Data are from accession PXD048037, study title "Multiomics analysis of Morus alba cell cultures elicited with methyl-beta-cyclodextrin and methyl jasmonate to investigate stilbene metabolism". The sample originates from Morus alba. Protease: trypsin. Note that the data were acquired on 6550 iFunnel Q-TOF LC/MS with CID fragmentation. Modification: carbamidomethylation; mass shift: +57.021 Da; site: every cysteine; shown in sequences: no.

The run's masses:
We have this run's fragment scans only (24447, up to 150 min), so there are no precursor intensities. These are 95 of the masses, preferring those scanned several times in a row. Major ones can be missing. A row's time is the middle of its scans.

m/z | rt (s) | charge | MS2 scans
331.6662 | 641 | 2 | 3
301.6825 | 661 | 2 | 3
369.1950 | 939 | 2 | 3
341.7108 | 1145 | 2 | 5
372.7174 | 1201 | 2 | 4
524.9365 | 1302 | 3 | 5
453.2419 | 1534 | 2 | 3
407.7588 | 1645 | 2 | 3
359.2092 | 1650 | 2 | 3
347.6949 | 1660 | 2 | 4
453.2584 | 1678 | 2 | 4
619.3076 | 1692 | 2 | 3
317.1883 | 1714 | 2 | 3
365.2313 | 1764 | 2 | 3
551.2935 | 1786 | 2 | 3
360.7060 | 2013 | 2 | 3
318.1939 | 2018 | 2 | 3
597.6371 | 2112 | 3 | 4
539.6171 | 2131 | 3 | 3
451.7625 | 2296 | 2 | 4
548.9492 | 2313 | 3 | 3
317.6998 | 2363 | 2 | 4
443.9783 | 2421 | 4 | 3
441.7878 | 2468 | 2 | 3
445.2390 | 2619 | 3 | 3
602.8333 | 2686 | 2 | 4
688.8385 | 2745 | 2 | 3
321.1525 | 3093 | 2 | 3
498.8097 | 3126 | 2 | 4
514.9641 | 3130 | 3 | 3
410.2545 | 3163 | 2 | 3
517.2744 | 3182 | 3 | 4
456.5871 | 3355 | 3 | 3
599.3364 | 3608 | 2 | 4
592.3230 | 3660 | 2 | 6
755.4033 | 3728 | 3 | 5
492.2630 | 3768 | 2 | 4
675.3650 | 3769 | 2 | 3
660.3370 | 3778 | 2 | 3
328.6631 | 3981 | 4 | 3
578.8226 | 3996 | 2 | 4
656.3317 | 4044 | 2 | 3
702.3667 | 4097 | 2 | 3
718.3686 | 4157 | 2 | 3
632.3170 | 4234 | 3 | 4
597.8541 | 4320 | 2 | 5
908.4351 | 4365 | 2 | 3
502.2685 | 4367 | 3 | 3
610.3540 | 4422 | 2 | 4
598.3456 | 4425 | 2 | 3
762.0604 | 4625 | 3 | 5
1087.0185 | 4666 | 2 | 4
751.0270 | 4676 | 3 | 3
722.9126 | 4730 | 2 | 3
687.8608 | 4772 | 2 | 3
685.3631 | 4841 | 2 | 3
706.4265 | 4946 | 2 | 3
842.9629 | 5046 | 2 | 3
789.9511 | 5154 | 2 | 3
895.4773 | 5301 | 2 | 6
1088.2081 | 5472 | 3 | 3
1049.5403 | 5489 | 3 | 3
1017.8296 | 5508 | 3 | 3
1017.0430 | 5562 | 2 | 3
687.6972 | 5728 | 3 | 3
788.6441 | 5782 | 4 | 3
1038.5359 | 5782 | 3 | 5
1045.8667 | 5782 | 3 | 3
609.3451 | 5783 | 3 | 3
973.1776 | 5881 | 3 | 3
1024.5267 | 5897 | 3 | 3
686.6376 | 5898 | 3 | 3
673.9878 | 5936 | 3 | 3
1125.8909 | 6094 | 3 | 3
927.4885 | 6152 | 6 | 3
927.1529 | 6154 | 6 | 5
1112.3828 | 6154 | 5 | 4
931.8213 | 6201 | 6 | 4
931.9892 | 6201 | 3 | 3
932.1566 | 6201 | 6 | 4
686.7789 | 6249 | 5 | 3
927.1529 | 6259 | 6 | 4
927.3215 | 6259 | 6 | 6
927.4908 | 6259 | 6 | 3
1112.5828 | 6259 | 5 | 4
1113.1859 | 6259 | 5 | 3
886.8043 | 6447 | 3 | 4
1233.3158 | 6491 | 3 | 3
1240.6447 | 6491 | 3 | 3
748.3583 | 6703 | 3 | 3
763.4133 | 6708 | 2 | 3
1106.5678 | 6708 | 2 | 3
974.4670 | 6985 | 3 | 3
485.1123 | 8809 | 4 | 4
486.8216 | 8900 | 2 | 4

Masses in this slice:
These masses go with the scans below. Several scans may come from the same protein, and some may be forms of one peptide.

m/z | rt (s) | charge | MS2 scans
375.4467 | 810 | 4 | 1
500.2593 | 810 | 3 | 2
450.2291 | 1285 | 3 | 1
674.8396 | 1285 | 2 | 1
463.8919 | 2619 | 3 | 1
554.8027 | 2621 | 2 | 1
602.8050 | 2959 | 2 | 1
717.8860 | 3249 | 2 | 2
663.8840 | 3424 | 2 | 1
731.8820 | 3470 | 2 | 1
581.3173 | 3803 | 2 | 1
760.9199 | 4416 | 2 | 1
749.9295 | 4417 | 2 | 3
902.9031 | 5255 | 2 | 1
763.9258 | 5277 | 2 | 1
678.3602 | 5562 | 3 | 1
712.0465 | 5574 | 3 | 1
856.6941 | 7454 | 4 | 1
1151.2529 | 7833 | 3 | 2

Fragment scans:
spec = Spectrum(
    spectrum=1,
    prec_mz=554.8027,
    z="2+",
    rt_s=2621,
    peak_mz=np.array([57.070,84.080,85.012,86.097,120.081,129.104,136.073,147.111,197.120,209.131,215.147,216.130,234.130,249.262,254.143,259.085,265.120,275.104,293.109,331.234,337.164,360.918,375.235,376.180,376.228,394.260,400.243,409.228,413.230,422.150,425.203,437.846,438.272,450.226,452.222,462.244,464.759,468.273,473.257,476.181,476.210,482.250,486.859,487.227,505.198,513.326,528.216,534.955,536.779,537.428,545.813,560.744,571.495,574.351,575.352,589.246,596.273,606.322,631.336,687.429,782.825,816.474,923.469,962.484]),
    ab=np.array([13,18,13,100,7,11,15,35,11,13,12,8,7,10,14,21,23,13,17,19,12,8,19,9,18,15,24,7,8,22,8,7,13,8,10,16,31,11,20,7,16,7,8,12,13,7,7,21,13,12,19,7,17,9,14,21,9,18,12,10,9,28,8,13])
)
Sequence: YEEIKDAIK [0.98]
From: Glyceraldehyde-3-phosphate dehydrogenase (L484_006727, W9RTC6, Morus notabilis)
What each peak is: 147.111 -> y1 +K | 331.234 -> y3 +AI | 574.351 -> y5 +KD | 687.429 -> y6 +I | 816.474 -> y7 +E | 473.257 -> y8²⁺ +E | 293.109 -> b2 +YE | 422.150 -> b3 +E | 425.203 -> b7²⁺ | 962.484 -> b8 +I | 464.759 -> y8-NH3²⁺ | 275.104 -> b2-H2O | 265.120 -> a2 | 84.080 -> imm(K-NH3) | 86.097 -> imm(L/I) | 136.073 -> imm(Y)

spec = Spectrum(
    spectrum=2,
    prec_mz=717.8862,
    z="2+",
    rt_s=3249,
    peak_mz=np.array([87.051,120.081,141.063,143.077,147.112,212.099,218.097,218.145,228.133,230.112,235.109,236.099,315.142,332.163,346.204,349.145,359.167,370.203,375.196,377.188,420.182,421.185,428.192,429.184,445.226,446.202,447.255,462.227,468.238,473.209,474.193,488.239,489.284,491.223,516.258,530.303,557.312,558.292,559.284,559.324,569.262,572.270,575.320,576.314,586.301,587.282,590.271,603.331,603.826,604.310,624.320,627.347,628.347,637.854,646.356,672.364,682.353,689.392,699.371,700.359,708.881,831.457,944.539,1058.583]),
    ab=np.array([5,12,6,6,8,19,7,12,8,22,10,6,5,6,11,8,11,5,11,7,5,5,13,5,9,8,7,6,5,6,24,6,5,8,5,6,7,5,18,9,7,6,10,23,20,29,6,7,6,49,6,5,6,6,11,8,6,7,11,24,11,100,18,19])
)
Sequence: AASFNIIPSSTGAAK [0.99]
From: Glyceraldehyde-3-phosphate dehydrogenase (L484_006727, W9RTC6, Morus notabilis)
What each peak is: 147.112 -> y1 +K | 346.204 -> y4 +GAA | 447.255 -> y5 +T | 831.457 -> y9 | 944.539 -> y10 +I | 1058.583 -> y11 +N | 603.331 -> y12²⁺ +F | 682.353 -> y14²⁺ +AS | 230.112 -> b3 +AAS | 377.188 -> b4 +F | 491.223 -> b5 +N | 604.310 -> b6 +I | 212.099 -> b3-H2O | 359.167 -> b4-H2O | 473.209 -> b5-H2O | 474.193 -> b5-NH3 | 586.301 -> b6-H2O | 587.282 -> b6-NH3 | 699.371 -> b7-H2O | 700.359 -> b7-NH3 | 576.314 -> a6 | 708.881 -> prec-H2O²⁺ | 228.133 -> int. NI | 235.109 -> int. SF | 120.081 -> imm(F)

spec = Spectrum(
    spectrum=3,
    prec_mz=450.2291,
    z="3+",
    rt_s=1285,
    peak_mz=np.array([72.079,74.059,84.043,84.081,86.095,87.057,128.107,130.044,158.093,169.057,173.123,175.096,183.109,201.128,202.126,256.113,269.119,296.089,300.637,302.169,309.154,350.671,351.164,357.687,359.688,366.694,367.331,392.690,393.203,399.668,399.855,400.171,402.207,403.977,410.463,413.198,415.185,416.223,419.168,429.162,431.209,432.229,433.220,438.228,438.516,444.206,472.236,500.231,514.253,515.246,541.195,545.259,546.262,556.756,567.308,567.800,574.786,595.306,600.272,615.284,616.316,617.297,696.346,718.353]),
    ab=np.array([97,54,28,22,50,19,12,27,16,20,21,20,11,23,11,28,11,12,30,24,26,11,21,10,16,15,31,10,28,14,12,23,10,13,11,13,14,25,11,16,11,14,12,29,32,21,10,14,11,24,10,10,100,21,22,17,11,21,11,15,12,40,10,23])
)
Sequence: VTETSLTANQER [0.99]
From: Lysosomal alpha-mannosidase (L484_008686, W9R0K3, Morus notabilis)
What each peak is: 546.262 -> y4 | 617.297 -> y5 +A | 309.154 -> y5²⁺ | 718.353 -> y6 +T | 416.223 -> y7²⁺ +L | 574.786 -> y10²⁺ +ETS | 431.209 -> b4 | 158.093 -> y1-NH3 | 600.272 -> y5-NH3 | 300.637 -> y5-NH3²⁺ | 350.671 -> y6-H2O²⁺ | 351.164 -> y6-NH3²⁺ | 183.109 -> b2-H2O | 413.198 -> b4-H2O | 500.231 -> b5-H2O | 302.169 -> a3 | 72.079 -> imm(V) | 74.059 -> imm(T) | 86.095 -> imm(L/I) | 87.057 -> imm(N)

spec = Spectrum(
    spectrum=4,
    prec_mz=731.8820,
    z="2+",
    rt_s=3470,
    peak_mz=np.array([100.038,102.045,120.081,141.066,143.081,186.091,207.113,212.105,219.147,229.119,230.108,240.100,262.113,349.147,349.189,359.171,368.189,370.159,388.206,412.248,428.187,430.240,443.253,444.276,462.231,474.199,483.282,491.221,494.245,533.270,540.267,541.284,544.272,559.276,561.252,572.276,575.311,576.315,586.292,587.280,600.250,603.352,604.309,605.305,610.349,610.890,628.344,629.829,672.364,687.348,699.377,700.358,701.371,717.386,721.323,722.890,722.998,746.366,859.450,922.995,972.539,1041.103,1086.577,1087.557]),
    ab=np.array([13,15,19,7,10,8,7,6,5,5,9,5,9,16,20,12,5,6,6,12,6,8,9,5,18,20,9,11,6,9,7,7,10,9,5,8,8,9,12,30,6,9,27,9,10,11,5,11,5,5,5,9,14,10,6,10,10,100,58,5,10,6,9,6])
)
Sequence: AASFNIIPSS[Formyl]TGAAK [0.20]; else AASFNIIPSST[Formyl]GAAK [0.10]; else AASFNIIPS[Formyl]STGAAK [0.05]; else none of these [0.65]
From: Glyceraldehyde-3-phosphate dehydrogenase (L484_006727, W9RTC6, Morus notabilis), if the peptide is right
What each peak is (first sequence): 746.366 -> y8 | 859.450 -> y9 +I | 972.539 -> y10 +I | 1086.577 -> y11 +N | 143.081 -> b2 +AA | 491.221 -> b5 +SFN | 604.309 -> b6 +I | 717.386 -> b7 +I | 544.272 -> y6-H2O | 687.348 -> y14-H2O²⁺ | 212.105 -> b3-H2O | 359.171 -> b4-H2O | 474.199 -> b5-NH3 | 586.292 -> b6-H2O | 587.280 -> b6-NH3 | 699.377 -> b7-H2O | 700.358 -> b7-NH3 | 576.315 -> a6 | 462.231 -> int. SFNI | 120.081 -> imm(F)

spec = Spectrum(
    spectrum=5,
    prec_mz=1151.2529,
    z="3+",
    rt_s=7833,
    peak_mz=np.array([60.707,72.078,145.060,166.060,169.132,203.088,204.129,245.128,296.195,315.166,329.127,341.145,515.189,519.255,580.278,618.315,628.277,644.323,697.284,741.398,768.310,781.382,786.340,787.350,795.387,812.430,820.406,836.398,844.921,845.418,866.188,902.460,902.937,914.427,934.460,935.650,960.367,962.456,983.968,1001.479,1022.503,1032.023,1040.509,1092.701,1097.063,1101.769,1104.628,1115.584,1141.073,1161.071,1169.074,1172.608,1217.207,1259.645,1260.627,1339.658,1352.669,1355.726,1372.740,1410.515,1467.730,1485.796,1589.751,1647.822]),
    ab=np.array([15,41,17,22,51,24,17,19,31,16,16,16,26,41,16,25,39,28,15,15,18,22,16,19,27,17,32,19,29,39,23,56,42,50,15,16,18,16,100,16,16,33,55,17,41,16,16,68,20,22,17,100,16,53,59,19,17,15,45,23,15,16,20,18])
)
Sequence: [Formyl]-HYADLSAKPFFNGLVDYIISGPVVAMVWEGK [0.50]; else none of these [0.50]
From: Nucleoside diphosphate kinase (L484_001634, W9SL33, Morus notabilis), if the peptide is right
What each peak is: 519.255 -> y4 | 618.315 -> y5 +V | 820.406 -> y7 +AM | 1115.584 -> y10 +PVV | 1172.608 -> y11 +G | 1259.645 -> y12 +S | 1372.740 -> y13 +I | 1485.796 -> y14 +I | 166.060 -> b1 +[Formyl]-H | 329.127 -> b2 +Y | 515.189 -> b4 +AD | 628.277 -> b5 +L | 786.340 -> b7 +SA | 914.427 -> b8 +K | 1589.751 -> b14 | 795.387 -> b14²⁺ | 844.921 -> b15²⁺ +V | 983.968 -> b17²⁺ +DY | 1040.509 -> b18²⁺ +I | 1097.063 -> b19²⁺ +I | 1169.074 -> b21²⁺ +SG | 315.166 -> y3-H2O | 902.460 -> y8-NH3 | 1355.726 -> y13-NH3 | 697.284 -> b6-H2O | 644.323 -> b11-H2O²⁺ | 836.398 -> b15-NH3²⁺ | 145.060 -> int. SG | 245.128 -> int. PF | 296.195 -> int. PVV | 845.418 -> b15²⁺+i

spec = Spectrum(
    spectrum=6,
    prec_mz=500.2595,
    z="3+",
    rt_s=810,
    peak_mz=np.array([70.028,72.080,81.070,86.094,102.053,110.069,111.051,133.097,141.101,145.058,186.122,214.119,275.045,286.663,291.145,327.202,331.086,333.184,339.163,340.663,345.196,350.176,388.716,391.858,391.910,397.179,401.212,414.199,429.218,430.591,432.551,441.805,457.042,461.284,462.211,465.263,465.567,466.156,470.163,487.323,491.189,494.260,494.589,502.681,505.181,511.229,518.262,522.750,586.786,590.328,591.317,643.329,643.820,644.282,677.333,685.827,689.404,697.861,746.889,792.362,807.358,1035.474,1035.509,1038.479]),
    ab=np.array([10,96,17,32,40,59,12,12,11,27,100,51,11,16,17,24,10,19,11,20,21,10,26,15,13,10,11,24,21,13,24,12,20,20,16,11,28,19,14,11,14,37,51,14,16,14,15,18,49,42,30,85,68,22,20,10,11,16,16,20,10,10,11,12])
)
Sequence: NVIHGSDSVESARK [0.99]
From: Nucleoside diphosphate kinase (L484_001634, W9SL33, Morus notabilis)
What each peak is: 461.284 -> y4 | 590.328 -> y5 +E | 689.404 -> y6 +V | 345.196 -> y6²⁺ | 388.716 -> y7²⁺ +S | 1035.509 -> y10 +GSD | 518.262 -> y10²⁺ | 586.786 -> y11²⁺ +H | 643.329 -> y12²⁺ +I | 214.119 -> b2 +NV | 327.202 -> b3 +I | 1038.479 -> b10 | 286.663 -> y5-H2O²⁺ | 792.362 -> b8-H2O | 397.179 -> b8-NH3²⁺ | 511.229 -> b10-NH3²⁺ | 186.122 -> a2 | 494.260 -> prec-H2O³⁺ | 494.589 -> prec-NH3³⁺ | 72.080 -> imm(V) | 86.094 -> imm(L/I) | 110.069 -> imm(H)

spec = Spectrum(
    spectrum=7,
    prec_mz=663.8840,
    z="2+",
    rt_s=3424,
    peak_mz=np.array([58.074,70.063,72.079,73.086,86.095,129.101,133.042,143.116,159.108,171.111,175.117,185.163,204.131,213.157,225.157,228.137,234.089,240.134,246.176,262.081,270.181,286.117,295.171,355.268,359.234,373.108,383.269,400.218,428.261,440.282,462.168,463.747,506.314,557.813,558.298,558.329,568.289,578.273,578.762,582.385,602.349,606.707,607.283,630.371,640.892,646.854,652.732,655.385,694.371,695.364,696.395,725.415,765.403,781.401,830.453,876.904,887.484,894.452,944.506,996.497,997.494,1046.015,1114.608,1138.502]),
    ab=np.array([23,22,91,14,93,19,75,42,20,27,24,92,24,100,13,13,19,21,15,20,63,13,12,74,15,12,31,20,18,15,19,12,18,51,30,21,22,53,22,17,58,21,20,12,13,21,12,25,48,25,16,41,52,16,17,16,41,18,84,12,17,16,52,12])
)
Sequence: LVGIGGIDPGTTVK [0.90]
From: RRM domain-containing protein (L484_011845, W9S9U8, Morus notabilis)
What each peak is: 602.349 -> y6 | 830.453 -> y8 +ID | 887.484 -> y9 +G | 944.506 -> y10 +G | 1114.608 -> y12 +GI | 557.813 -> y12²⁺ | 213.157 -> b2 +LV | 270.181 -> b3 +G | 383.269 -> b4 +I | 440.282 -> b5 +G | 725.415 -> b8 +GID | 129.101 -> y1-H2O | 463.747 -> y10-H2O²⁺ | 185.163 -> a2 | 355.268 -> a4 | 143.116 -> int. GI-CO | 171.111 -> int. GI | 70.063 -> imm(P) | 72.079 -> imm(V) | 86.095 -> imm(L/I)

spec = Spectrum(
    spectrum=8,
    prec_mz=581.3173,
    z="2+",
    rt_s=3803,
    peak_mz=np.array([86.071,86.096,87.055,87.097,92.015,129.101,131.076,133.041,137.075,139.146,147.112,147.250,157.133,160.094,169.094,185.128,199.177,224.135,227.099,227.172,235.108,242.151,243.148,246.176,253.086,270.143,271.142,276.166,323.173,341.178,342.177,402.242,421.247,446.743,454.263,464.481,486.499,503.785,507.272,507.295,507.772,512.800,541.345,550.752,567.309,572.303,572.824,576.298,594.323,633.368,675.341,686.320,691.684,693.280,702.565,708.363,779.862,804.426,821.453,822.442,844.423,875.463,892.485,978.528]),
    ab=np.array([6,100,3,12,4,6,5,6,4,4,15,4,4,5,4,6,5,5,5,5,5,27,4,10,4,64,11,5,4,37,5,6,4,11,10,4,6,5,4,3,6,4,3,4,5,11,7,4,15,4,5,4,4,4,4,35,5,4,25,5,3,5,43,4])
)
Sequence: [Formyl]-AGIALNSNFVK [0.85]; else none of these [0.15]
From: Glyceraldehyde-3-phosphate dehydrogenase (L484_006727, W9RTC6, Morus notabilis)
What each peak is: 147.112 -> y1 +K | 246.176 -> y2 +V | 507.295 -> y4 +NF | 594.323 -> y5 +S | 708.363 -> y6 +N | 821.453 -> y7 +L | 892.485 -> y8 +A | 446.743 -> y8²⁺ | 270.143 -> b3 +[Formyl]-AGI | 341.178 -> b4 +A | 454.263 -> b5 +L | 129.101 -> y1-H2O | 804.426 -> y7-NH3 | 875.463 -> y8-NH3 | 323.173 -> b4-H2O | 242.151 -> a3 | 572.303 -> prec-H2O²⁺ | 157.133 -> int. IA-CO | 185.128 -> int. IA | 86.096 -> imm(L/I) | 87.055 -> imm(N)

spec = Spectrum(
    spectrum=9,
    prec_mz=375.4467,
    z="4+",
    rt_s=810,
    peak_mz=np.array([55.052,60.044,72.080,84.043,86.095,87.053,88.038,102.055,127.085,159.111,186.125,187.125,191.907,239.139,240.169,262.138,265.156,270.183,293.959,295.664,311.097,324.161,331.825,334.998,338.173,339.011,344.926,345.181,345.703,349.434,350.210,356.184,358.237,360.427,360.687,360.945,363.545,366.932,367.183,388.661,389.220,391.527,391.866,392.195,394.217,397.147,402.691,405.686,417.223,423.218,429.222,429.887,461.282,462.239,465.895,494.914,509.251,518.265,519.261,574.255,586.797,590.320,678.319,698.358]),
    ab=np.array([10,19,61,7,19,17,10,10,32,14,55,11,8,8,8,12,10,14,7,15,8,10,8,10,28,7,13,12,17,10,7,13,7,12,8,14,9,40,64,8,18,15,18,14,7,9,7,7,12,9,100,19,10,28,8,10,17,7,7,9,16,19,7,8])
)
The same neutral mass as scan 6, in a different charge state and at about the same time. The peaks in common include that scan's y4, y5, y10²⁺ and y11²⁺.
Sequence: NVIHGSDSVESARK [0.95]
From: Nucleoside diphosphate kinase (L484_001634, W9SL33, Morus notabilis)
What each peak is: 461.282 -> y4 | 590.320 -> y5 +E | 295.664 -> y5²⁺ | 518.265 -> y10²⁺ | 586.797 -> y11²⁺ +H | 391.527 -> y11³⁺ | 429.222 -> y12³⁺ +I | 462.239 -> y13³⁺ +V | 405.686 -> b8²⁺ | 509.251 -> y10-H2O²⁺ | 186.125 -> a2 | 397.147 -> int. HGSD | 60.044 -> imm(S) | 72.080 -> imm(V) | 84.043 -> imm(E-H2O) | 86.095 -> imm(L/I) | 88.038 -> imm(D) | 102.055 -> imm(E)

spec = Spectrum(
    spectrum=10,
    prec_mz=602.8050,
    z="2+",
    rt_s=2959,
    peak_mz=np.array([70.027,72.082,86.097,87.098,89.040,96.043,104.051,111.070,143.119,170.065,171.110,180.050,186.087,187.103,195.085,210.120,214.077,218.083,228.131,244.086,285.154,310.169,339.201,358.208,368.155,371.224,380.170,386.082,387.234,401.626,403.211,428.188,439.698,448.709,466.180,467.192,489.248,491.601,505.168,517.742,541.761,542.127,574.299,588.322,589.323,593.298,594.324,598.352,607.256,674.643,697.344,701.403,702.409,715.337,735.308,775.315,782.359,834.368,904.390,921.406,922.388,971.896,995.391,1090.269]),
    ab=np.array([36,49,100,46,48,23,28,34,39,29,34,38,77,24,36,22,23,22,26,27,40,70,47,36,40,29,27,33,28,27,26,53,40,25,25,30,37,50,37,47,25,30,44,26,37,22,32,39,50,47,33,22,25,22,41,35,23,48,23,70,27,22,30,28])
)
Sequence: GLLSVQGMDER [0.99]
From: CobW C-terminal domain-containing protein (L484_025717, W9R3X1, Morus notabilis)
What each peak is: 607.256 -> y5 | 735.308 -> y6 +Q | 368.155 -> y6²⁺ | 834.368 -> y7 +V | 921.406 -> y8 +S | 517.742 -> y9²⁺ +L | 574.299 -> y10²⁺ +L | 171.110 -> b2 +GL | 371.224 -> b4 +LS | 598.352 -> b6 +VQ | 904.390 -> y8-NH3 | 143.119 -> a2 | 285.154 -> int. VQG | 72.082 -> imm(V) | 86.097 -> imm(L/I) | 104.051 -> imm(M)

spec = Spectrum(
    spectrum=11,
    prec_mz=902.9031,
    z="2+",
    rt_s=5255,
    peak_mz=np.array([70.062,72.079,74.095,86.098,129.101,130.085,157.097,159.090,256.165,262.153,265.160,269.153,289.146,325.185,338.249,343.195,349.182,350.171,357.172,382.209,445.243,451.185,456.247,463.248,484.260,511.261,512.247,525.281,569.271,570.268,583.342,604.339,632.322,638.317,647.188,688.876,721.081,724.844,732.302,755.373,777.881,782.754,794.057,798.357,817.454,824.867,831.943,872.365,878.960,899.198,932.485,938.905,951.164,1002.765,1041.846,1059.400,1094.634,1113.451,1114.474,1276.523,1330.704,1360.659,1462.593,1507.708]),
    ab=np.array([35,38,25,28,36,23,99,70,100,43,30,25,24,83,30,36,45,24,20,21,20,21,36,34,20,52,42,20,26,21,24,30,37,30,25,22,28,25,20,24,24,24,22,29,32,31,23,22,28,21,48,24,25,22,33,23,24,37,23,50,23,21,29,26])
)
Sequence: [Carbamyl]-LVSWYDNEWGYSSR [0.90]
From: Glyceraldehyde-3-phosphate dehydrogenase (L484_006727, W9RTC6, Morus notabilis)
What each peak is: 262.153 -> y2 +SR | 349.182 -> y3 +S | 512.247 -> y4 +Y | 569.271 -> y5 +G | 1113.451 -> y9 | 1276.523 -> y10 +Y | 1462.593 -> y11 +W | 824.867 -> y13²⁺ +VS | 157.097 -> b1 +[Carbamyl]-L | 256.165 -> b2 +V | 343.195 -> b3 +S | 325.185 -> b3-H2O | 511.261 -> b4-H2O | 129.101 -> a1 | 72.079 -> imm(V) | 86.098 -> imm(L/I) | 159.090 -> imm(W)

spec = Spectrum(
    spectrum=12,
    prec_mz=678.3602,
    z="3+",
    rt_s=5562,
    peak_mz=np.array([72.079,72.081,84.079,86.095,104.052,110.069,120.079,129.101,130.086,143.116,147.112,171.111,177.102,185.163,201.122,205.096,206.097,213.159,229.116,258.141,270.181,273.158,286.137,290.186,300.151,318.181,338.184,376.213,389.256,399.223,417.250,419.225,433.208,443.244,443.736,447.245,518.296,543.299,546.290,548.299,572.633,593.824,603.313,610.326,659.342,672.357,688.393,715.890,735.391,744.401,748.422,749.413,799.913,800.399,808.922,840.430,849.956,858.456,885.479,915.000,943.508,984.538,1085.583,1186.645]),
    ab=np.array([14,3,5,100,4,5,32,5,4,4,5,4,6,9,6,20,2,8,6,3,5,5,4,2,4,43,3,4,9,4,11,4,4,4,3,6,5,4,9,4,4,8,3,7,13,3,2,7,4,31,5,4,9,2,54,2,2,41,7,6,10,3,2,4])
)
Sequence: FGIVEGLMTTVHSITATQK [0.99]
From: Glyceraldehyde-3-phosphate dehydrogenase (L484_006727, W9RTC6, Morus notabilis)
What each peak is: 147.112 -> y1 +K | 376.213 -> y3 +TQ | 548.299 -> y5 +TA | 748.422 -> y7 +SI | 885.479 -> y8 +H | 443.244 -> y8²⁺ | 984.538 -> y9 +V | 1085.583 -> y10 +T | 543.299 -> y10²⁺ | 1186.645 -> y11 +T | 593.824 -> y11²⁺ | 659.342 -> y12²⁺ +M | 715.890 -> y13²⁺ +L | 744.401 -> y14²⁺ +G | 808.922 -> y15²⁺ +E | 858.456 -> y16²⁺ +V | 915.000 -> y17²⁺ +I | 943.508 -> y18²⁺ +G | 205.096 -> b2 +FG | 318.181 -> b3 +I | 417.250 -> b4 +V | 546.290 -> b5 +E | 603.313 -> b6 +G | 129.101 -> y1-H2O | 130.086 -> y1-NH3 | 258.141 -> y2-NH3 | 735.391 -> y14-H2O²⁺ | 799.913 -> y15-H2O²⁺ | 800.399 -> y15-NH3²⁺ | 849.956 -> y16-NH3²⁺ | 177.102 -> a2 | 290.186 -> a3 | 389.256 -> a4 | 518.296 -> a5 | 672.357 -> prec-H2O³⁺ | 171.111 -> int. GI | 185.163 -> int. IV-CO | 201.122 -> int. TV | 213.159 -> int. IV | 229.116 -> int. VE | 270.181 -> int. GIV | 286.137 -> int. VEG | 338.184 -> int. TVH | 399.223 -> int. GIVE | 433.208 -> int. MTTV | 72.081 -> imm(V) | 84.079 -> imm(K-NH3) | 86.095 -> imm(L/I) | 104.052 -> imm(M) | 110.069 -> imm(H) | 120.079 -> imm(F) | 206.097 -> b2+i

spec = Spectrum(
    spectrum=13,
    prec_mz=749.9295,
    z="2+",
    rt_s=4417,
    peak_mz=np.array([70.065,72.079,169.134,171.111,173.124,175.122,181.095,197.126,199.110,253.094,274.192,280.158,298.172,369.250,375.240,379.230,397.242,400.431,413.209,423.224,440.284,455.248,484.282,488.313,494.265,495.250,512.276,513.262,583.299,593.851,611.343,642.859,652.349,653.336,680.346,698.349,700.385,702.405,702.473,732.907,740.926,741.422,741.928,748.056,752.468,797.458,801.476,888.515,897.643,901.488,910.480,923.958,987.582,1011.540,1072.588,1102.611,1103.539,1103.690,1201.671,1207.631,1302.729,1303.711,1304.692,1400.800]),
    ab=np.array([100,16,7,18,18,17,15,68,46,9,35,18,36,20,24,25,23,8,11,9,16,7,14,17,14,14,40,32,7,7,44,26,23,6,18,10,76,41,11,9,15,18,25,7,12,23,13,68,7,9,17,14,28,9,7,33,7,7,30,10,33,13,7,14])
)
Sequence: VPTVDVSVVDLTVR [0.99]
From: Glyceraldehyde-3-phosphate dehydrogenase (L484_006727, W9RTC6, Morus notabilis)
What each peak is: 175.122 -> y1 +R | 274.192 -> y2 +V | 375.240 -> y3 +T | 488.313 -> y4 +L | 702.405 -> y6 +VD | 801.476 -> y7 +V | 888.515 -> y8 +S | 987.582 -> y9 +V | 1102.611 -> y10 +D | 1201.671 -> y11 +V | 1302.729 -> y12 +T | 700.385 -> y13²⁺ +P | 197.126 -> b2 +VP | 298.172 -> b3 +T | 397.242 -> b4 +V | 512.276 -> b5 +D | 611.343 -> b6 +V | 1011.540 -> b10 | 642.859 -> y12-H2O²⁺ | 379.230 -> b4-H2O | 494.265 -> b5-H2O | 169.134 -> a2 | 369.250 -> a4 | 740.926 -> prec-H2O²⁺ | 741.422 -> prec-NH3²⁺ | 70.065 -> imm(P) | 72.079 -> imm(V) | 741.928 -> prec-NH3²⁺+i

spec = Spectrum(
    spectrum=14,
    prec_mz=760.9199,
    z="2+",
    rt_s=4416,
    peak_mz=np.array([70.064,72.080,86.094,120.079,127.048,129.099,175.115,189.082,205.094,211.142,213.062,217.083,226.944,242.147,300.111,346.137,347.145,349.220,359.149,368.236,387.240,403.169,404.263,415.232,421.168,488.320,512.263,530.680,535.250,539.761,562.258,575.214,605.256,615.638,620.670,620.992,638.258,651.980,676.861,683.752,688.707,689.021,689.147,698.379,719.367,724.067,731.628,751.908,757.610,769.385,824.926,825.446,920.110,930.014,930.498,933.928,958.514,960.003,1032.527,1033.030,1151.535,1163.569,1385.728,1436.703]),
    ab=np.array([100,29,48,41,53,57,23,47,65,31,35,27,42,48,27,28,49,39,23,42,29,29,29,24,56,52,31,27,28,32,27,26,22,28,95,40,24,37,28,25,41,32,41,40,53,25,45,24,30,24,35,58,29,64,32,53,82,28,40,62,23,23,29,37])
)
Sequence: VPTVDVSVVDLTVR with a sodium ion in place of a proton (+21.982 Da); the site is not settled [0.25]; else none of these [0.75]
From: Glyceraldehyde-3-phosphate dehydrogenase (L484_006727, W9RTC6, Morus notabilis), if the peptide is right
What each peak is: 488.320 -> y4 | 512.263 -> b5 | 698.379 -> b7 +VS | 751.908 -> prec-H2O²⁺ | 70.064 -> imm(P) | 72.080 -> imm(V) | 86.094 -> imm(L/I)

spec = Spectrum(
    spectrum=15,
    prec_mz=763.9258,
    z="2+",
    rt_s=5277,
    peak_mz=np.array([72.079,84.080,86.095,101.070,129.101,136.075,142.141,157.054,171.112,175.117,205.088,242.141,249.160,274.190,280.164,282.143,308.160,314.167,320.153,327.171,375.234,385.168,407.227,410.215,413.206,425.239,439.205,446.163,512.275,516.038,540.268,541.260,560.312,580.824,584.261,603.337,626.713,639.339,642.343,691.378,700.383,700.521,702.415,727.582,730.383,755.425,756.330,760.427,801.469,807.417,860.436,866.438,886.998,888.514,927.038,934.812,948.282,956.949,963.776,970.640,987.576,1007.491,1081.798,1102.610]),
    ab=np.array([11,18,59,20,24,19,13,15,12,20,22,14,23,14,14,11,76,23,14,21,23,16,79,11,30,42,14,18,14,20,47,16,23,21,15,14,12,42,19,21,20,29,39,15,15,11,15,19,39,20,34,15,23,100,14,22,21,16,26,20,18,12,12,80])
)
Relative to scan 13, the neutral mass is about 27.99 Da heavier. Recurring here: scan 13's y2, y3, y6, y7, y8, y9, y10 and y13²⁺. Moved by the same mass: that scan's b4 to 425.239, b5 to 540.268, b6 to 639.339.
Sequence: [Formyl]-VPTVDVSVVDLTVR [0.90]
From: Glyceraldehyde-3-phosphate dehydrogenase (L484_006727, W9RTC6, Morus notabilis)
What each peak is: 175.117 -> y1 +R | 274.190 -> y2 +V | 375.234 -> y3 +T | 603.337 -> y5 +DL | 702.415 -> y6 +V | 801.469 -> y7 +V | 888.514 -> y8 +S | 987.576 -> y9 +V | 1102.610 -> y10 +D | 700.383 -> y13²⁺ +PTV | 425.239 -> b4 | 540.268 -> b5 +D | 639.339 -> b6 +V | 691.378 -> y13-H2O²⁺ | 308.160 -> b3-H2O | 407.227 -> b4-H2O | 807.417 -> b8-H2O | 755.425 -> prec-NH3²⁺ | 72.079 -> imm(V) | 86.095 -> imm(L/I)

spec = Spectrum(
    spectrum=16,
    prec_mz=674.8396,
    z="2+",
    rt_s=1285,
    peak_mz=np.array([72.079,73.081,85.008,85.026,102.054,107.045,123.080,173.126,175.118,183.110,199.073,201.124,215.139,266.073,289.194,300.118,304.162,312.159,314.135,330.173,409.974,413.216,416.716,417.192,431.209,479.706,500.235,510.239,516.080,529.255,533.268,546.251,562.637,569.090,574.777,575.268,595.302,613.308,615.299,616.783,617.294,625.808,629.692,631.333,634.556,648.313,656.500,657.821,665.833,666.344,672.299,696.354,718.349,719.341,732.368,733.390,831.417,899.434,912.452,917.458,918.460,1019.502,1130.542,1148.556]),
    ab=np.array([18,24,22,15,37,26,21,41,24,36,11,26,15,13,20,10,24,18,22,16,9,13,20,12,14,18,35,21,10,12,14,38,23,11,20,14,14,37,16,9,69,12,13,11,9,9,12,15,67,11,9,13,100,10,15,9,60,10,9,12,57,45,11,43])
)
Same neutral mass as scan 3, in a different charge state and at about the same time. Recurring here: that scan's b4, y4, y5, y6 and y10²⁺.
Sequence: VTETSLTANQER [0.99]
From: Lysosomal alpha-mannosidase (L484_008686, W9R0K3, Morus notabilis)
What each peak is: 175.118 -> y1 +R | 304.162 -> y2 +E | 546.251 -> y4 +NQ | 617.294 -> y5 +A | 718.349 -> y6 +T | 831.417 -> y7 +L | 918.460 -> y8 +S | 1019.502 -> y9 +T | 1148.556 -> y10 +E | 574.777 -> y10²⁺ | 201.124 -> b2 +VT | 431.209 -> b4 +ET | 631.333 -> b6 +SL | 732.368 -> b7 +T | 917.458 -> b9 +AN | 1130.542 -> y10-H2O | 616.783 -> y11-NH3²⁺ | 183.110 -> b2-H2O | 312.159 -> b3-H2O | 500.235 -> b5-H2O | 613.308 -> b6-H2O | 899.434 -> b9-H2O | 173.126 -> a2 | 665.833 -> prec-H2O²⁺ | 215.139 -> int. LT | 72.079 -> imm(V) | 102.054 -> imm(E)

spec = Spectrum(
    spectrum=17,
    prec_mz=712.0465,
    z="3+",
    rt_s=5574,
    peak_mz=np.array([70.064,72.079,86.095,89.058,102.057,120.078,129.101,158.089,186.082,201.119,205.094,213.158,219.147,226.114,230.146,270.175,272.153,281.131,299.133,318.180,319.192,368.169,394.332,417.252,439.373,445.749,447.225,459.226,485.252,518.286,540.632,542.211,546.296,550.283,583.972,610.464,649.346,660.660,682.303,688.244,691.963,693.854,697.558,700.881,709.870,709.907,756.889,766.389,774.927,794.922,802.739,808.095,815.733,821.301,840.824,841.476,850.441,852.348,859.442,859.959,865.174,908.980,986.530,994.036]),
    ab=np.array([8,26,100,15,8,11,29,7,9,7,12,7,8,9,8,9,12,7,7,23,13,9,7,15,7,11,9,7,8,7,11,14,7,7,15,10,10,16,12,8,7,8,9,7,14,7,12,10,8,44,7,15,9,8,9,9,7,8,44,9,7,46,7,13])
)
Relative to scan 12, the neutral mass is about 101.06 Da heavier. Recurring here: scan 12's b2, b3, b4 and b5. Moved by the same mass, divided by the ion's charge: that scan's y5 to 649.346 (y6 here), y8 to 986.530 (y9 here), y12²⁺ to 709.870 (y13²⁺ here), y14²⁺ to 794.922 (y15²⁺ here), y15²⁺ to 859.442 (y16²⁺ here).
Sequence: FGIVEGLMTTVHSITATQKT [0.90]
From: Glyceraldehyde-3-phosphate dehydrogenase (L484_006727, W9RTC6, Morus notabilis)
What each peak is: 649.346 -> y6 | 986.530 -> y9 +HSI | 709.870 -> y13²⁺ | 794.922 -> y15²⁺ +GL | 859.442 -> y16²⁺ +E | 908.980 -> y17²⁺ +V | 994.036 -> y19²⁺ +GI | 205.094 -> b2 +FG | 318.180 -> b3 +I | 417.252 -> b4 +V | 546.296 -> b5 +E | 102.057 -> y1-H2O | 230.146 -> y2-H2O | 485.252 -> y9-NH3²⁺ | 850.441 -> y16-H2O²⁺ | 213.158 -> int. IV | 447.225 -> int. LMTT | 72.079 -> imm(V) | 86.095 -> imm(L/I) | 120.078 -> imm(F)

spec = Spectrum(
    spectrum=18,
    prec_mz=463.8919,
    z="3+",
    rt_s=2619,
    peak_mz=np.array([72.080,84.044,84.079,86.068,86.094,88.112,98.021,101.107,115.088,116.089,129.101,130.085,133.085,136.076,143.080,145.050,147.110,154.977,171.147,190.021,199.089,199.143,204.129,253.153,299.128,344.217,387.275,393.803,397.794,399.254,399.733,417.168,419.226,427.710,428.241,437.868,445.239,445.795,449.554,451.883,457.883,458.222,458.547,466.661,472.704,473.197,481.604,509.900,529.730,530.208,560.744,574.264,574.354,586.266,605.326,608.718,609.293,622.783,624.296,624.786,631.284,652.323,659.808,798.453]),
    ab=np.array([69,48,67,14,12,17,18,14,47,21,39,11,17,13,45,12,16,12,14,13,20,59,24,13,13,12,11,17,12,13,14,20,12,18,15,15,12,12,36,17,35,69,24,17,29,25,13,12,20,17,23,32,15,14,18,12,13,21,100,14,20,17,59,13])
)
Sequence: AATYEEIKDAIK, carrying a calcium ion in place of two protons (+37.947 Da) at an undetermined site [0.40]; else none of these [0.60]
From: Glyceraldehyde-3-phosphate dehydrogenase (L484_006727, W9RTC6, Morus notabilis), if the peptide is right
What each peak is: 147.110 -> y1 +K | 574.354 -> y5 | 344.217 -> y6²⁺ +I | 624.296 -> y10²⁺ | 659.808 -> y11²⁺ +A | 143.080 -> b2 +AA | 472.704 -> b8²⁺ | 530.208 -> b9²⁺ +D | 129.101 -> y1-H2O | 130.085 -> y1-NH3 | 428.241 -> y4-H2O | 798.453 -> y7-H2O | 399.733 -> y7-H2O²⁺ | 115.088 -> a2 | 457.883 -> prec-H2O³⁺ | 458.222 -> prec-NH3³⁺ | 84.044 -> imm(E-H2O) | 84.079 -> imm(K-NH3) | 86.094 -> imm(L/I) | 101.107 -> imm(K) | 136.076 -> imm(Y)

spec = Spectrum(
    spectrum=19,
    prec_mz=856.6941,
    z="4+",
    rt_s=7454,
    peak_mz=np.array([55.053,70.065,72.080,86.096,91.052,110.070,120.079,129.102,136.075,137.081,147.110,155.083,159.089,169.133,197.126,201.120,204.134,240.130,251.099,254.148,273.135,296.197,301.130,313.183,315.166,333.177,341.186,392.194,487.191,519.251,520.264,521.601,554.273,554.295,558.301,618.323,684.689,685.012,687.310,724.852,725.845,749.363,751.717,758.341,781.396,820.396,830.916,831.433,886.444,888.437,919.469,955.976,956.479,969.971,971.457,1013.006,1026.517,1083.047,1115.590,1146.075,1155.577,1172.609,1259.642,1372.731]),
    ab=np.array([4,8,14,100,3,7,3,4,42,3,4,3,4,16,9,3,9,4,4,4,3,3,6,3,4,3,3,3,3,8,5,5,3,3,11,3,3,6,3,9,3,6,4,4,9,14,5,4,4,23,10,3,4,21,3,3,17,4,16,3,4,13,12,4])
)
Sequence: HYADLSAKPFFNGLVDYIISGPVVAMVWEGK [0.99]
From: Nucleoside diphosphate kinase (L484_001634, W9SL33, Morus notabilis)
What each peak is: 147.110 -> y1 +K | 204.134 -> y2 +G | 333.177 -> y3 +E | 519.251 -> y4 +W | 618.323 -> y5 +V | 749.363 -> y6 +M | 820.396 -> y7 +A | 919.469 -> y8 +V | 1115.590 -> y10 +PV | 558.301 -> y10²⁺ | 1172.609 -> y11 +G | 1259.642 -> y12 +S | 1372.731 -> y13 +I | 301.130 -> b2 +HY | 487.191 -> b4 +AD | 687.310 -> b6 +LS | 758.341 -> b7 +A | 886.444 -> b8 +K | 724.852 -> b13²⁺ | 781.396 -> b14²⁺ +L | 830.916 -> b15²⁺ +V | 554.295 -> b15³⁺ | 888.437 -> b16²⁺ +D | 969.971 -> b17²⁺ +Y | 1026.517 -> b18²⁺ +I | 684.689 -> b18³⁺ | 1083.047 -> b19²⁺ +I | 129.102 -> y1-H2O | 315.166 -> y3-H2O | 1155.577 -> y11-NH3 | 1146.075 -> b21-H2O²⁺ | 273.135 -> a2 | 155.083 -> int. GP | 169.133 -> int. PV-CO | 197.126 -> int. PV | 254.148 -> int. GPV | 296.197 -> int. PVV | 392.194 -> int. PFF | 70.065 -> imm(P) | 72.080 -> imm(V) | 86.096 -> imm(L/I) | 110.070 -> imm(H) | 120.079 -> imm(F) | 136.075 -> imm(Y) | 159.089 -> imm(W)

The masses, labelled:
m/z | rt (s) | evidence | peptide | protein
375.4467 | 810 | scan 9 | NVIHGSDSVESARK | Nucleoside diphosphate kinase (W9SL33)
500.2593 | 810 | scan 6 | NVIHGSDSVESARK | Nucleoside diphosphate kinase (W9SL33)
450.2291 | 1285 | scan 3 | VTETSLTANQER | Lysosomal alpha-mannosidase (W9R0K3)
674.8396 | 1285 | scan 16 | VTETSLTANQER | Lysosomal alpha-mannosidase (W9R0K3)
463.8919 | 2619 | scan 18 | AATYEEIKDAIK + a calcium ion in place of two protons (+37.947 Da) (site open) (only a guess) | Glyceraldehyde-3-phosphate dehydrogenase (W9RTC6), if the peptide is right
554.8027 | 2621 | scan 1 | YEEIKDAIK | Glyceraldehyde-3-phosphate dehydrogenase (W9RTC6)
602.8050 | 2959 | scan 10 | GLLSVQGMDER | CobW C-terminal domain-containing protein (W9R3X1)
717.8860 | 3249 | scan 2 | AASFNIIPSSTGAAK | Glyceraldehyde-3-phosphate dehydrogenase (W9RTC6)
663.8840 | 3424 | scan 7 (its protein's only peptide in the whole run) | LVGIGGIDPGTTVK | RRM domain-containing protein (W9S9U8) (rests on one peptide)
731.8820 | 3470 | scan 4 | AASFNIIPSS[Formyl]TGAAK (only a guess) | Glyceraldehyde-3-phosphate dehydrogenase (W9RTC6), if the peptide is right
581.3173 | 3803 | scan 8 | [Formyl]-AGIALNSNFVK | Glyceraldehyde-3-phosphate dehydrogenase (W9RTC6)
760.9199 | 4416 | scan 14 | VPTVDVSVVDLTVR plus a sodium ion in place of a proton (+21.982 Da), site not determined (only a guess) | Glyceraldehyde-3-phosphate dehydrogenase (W9RTC6), if the peptide is right
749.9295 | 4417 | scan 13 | VPTVDVSVVDLTVR | Glyceraldehyde-3-phosphate dehydrogenase (W9RTC6)
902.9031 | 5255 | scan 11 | [Carbamyl]-LVSWYDNEWGYSSR | Glyceraldehyde-3-phosphate dehydrogenase (W9RTC6)
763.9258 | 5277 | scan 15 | [Formyl]-VPTVDVSVVDLTVR | Glyceraldehyde-3-phosphate dehydrogenase (W9RTC6)
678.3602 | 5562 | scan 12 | FGIVEGLMTTVHSITATQK | Glyceraldehyde-3-phosphate dehydrogenase (W9RTC6)
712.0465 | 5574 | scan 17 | FGIVEGLMTTVHSITATQKT | Glyceraldehyde-3-phosphate dehydrogenase (W9RTC6)
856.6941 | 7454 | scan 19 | HYADLSAKPFFNGLVDYIISGPVVAMVWEGK | Nucleoside diphosphate kinase (W9SL33)
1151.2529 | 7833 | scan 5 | [Formyl]-HYADLSAKPFFNGLVDYIISGPVVAMVWEGK (uncertain) | Nucleoside diphosphate kinase (W9SL33), if the peptide is right

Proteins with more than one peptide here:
- Scans 1, 2, 8, 11, 12, 13, 15 and 17: 7 peptides of Glyceraldehyde-3-phosphate dehydrogenase (L484_006727, W9RTC6, Morus notabilis). These scans cover residues 173-192, 206-220, 240-253, 260-268 and 304-328 of its 341 residues. Scans 4, 14 and 18 may belong here too.
- Scans 6, 9 and 19: 2 peptides of Nucleoside diphosphate kinase (L484_001634, W9SL33, Morus notabilis). These scans cover residues 48-78 and 112-125 of its 148 residues. Scan 5 may belong here too.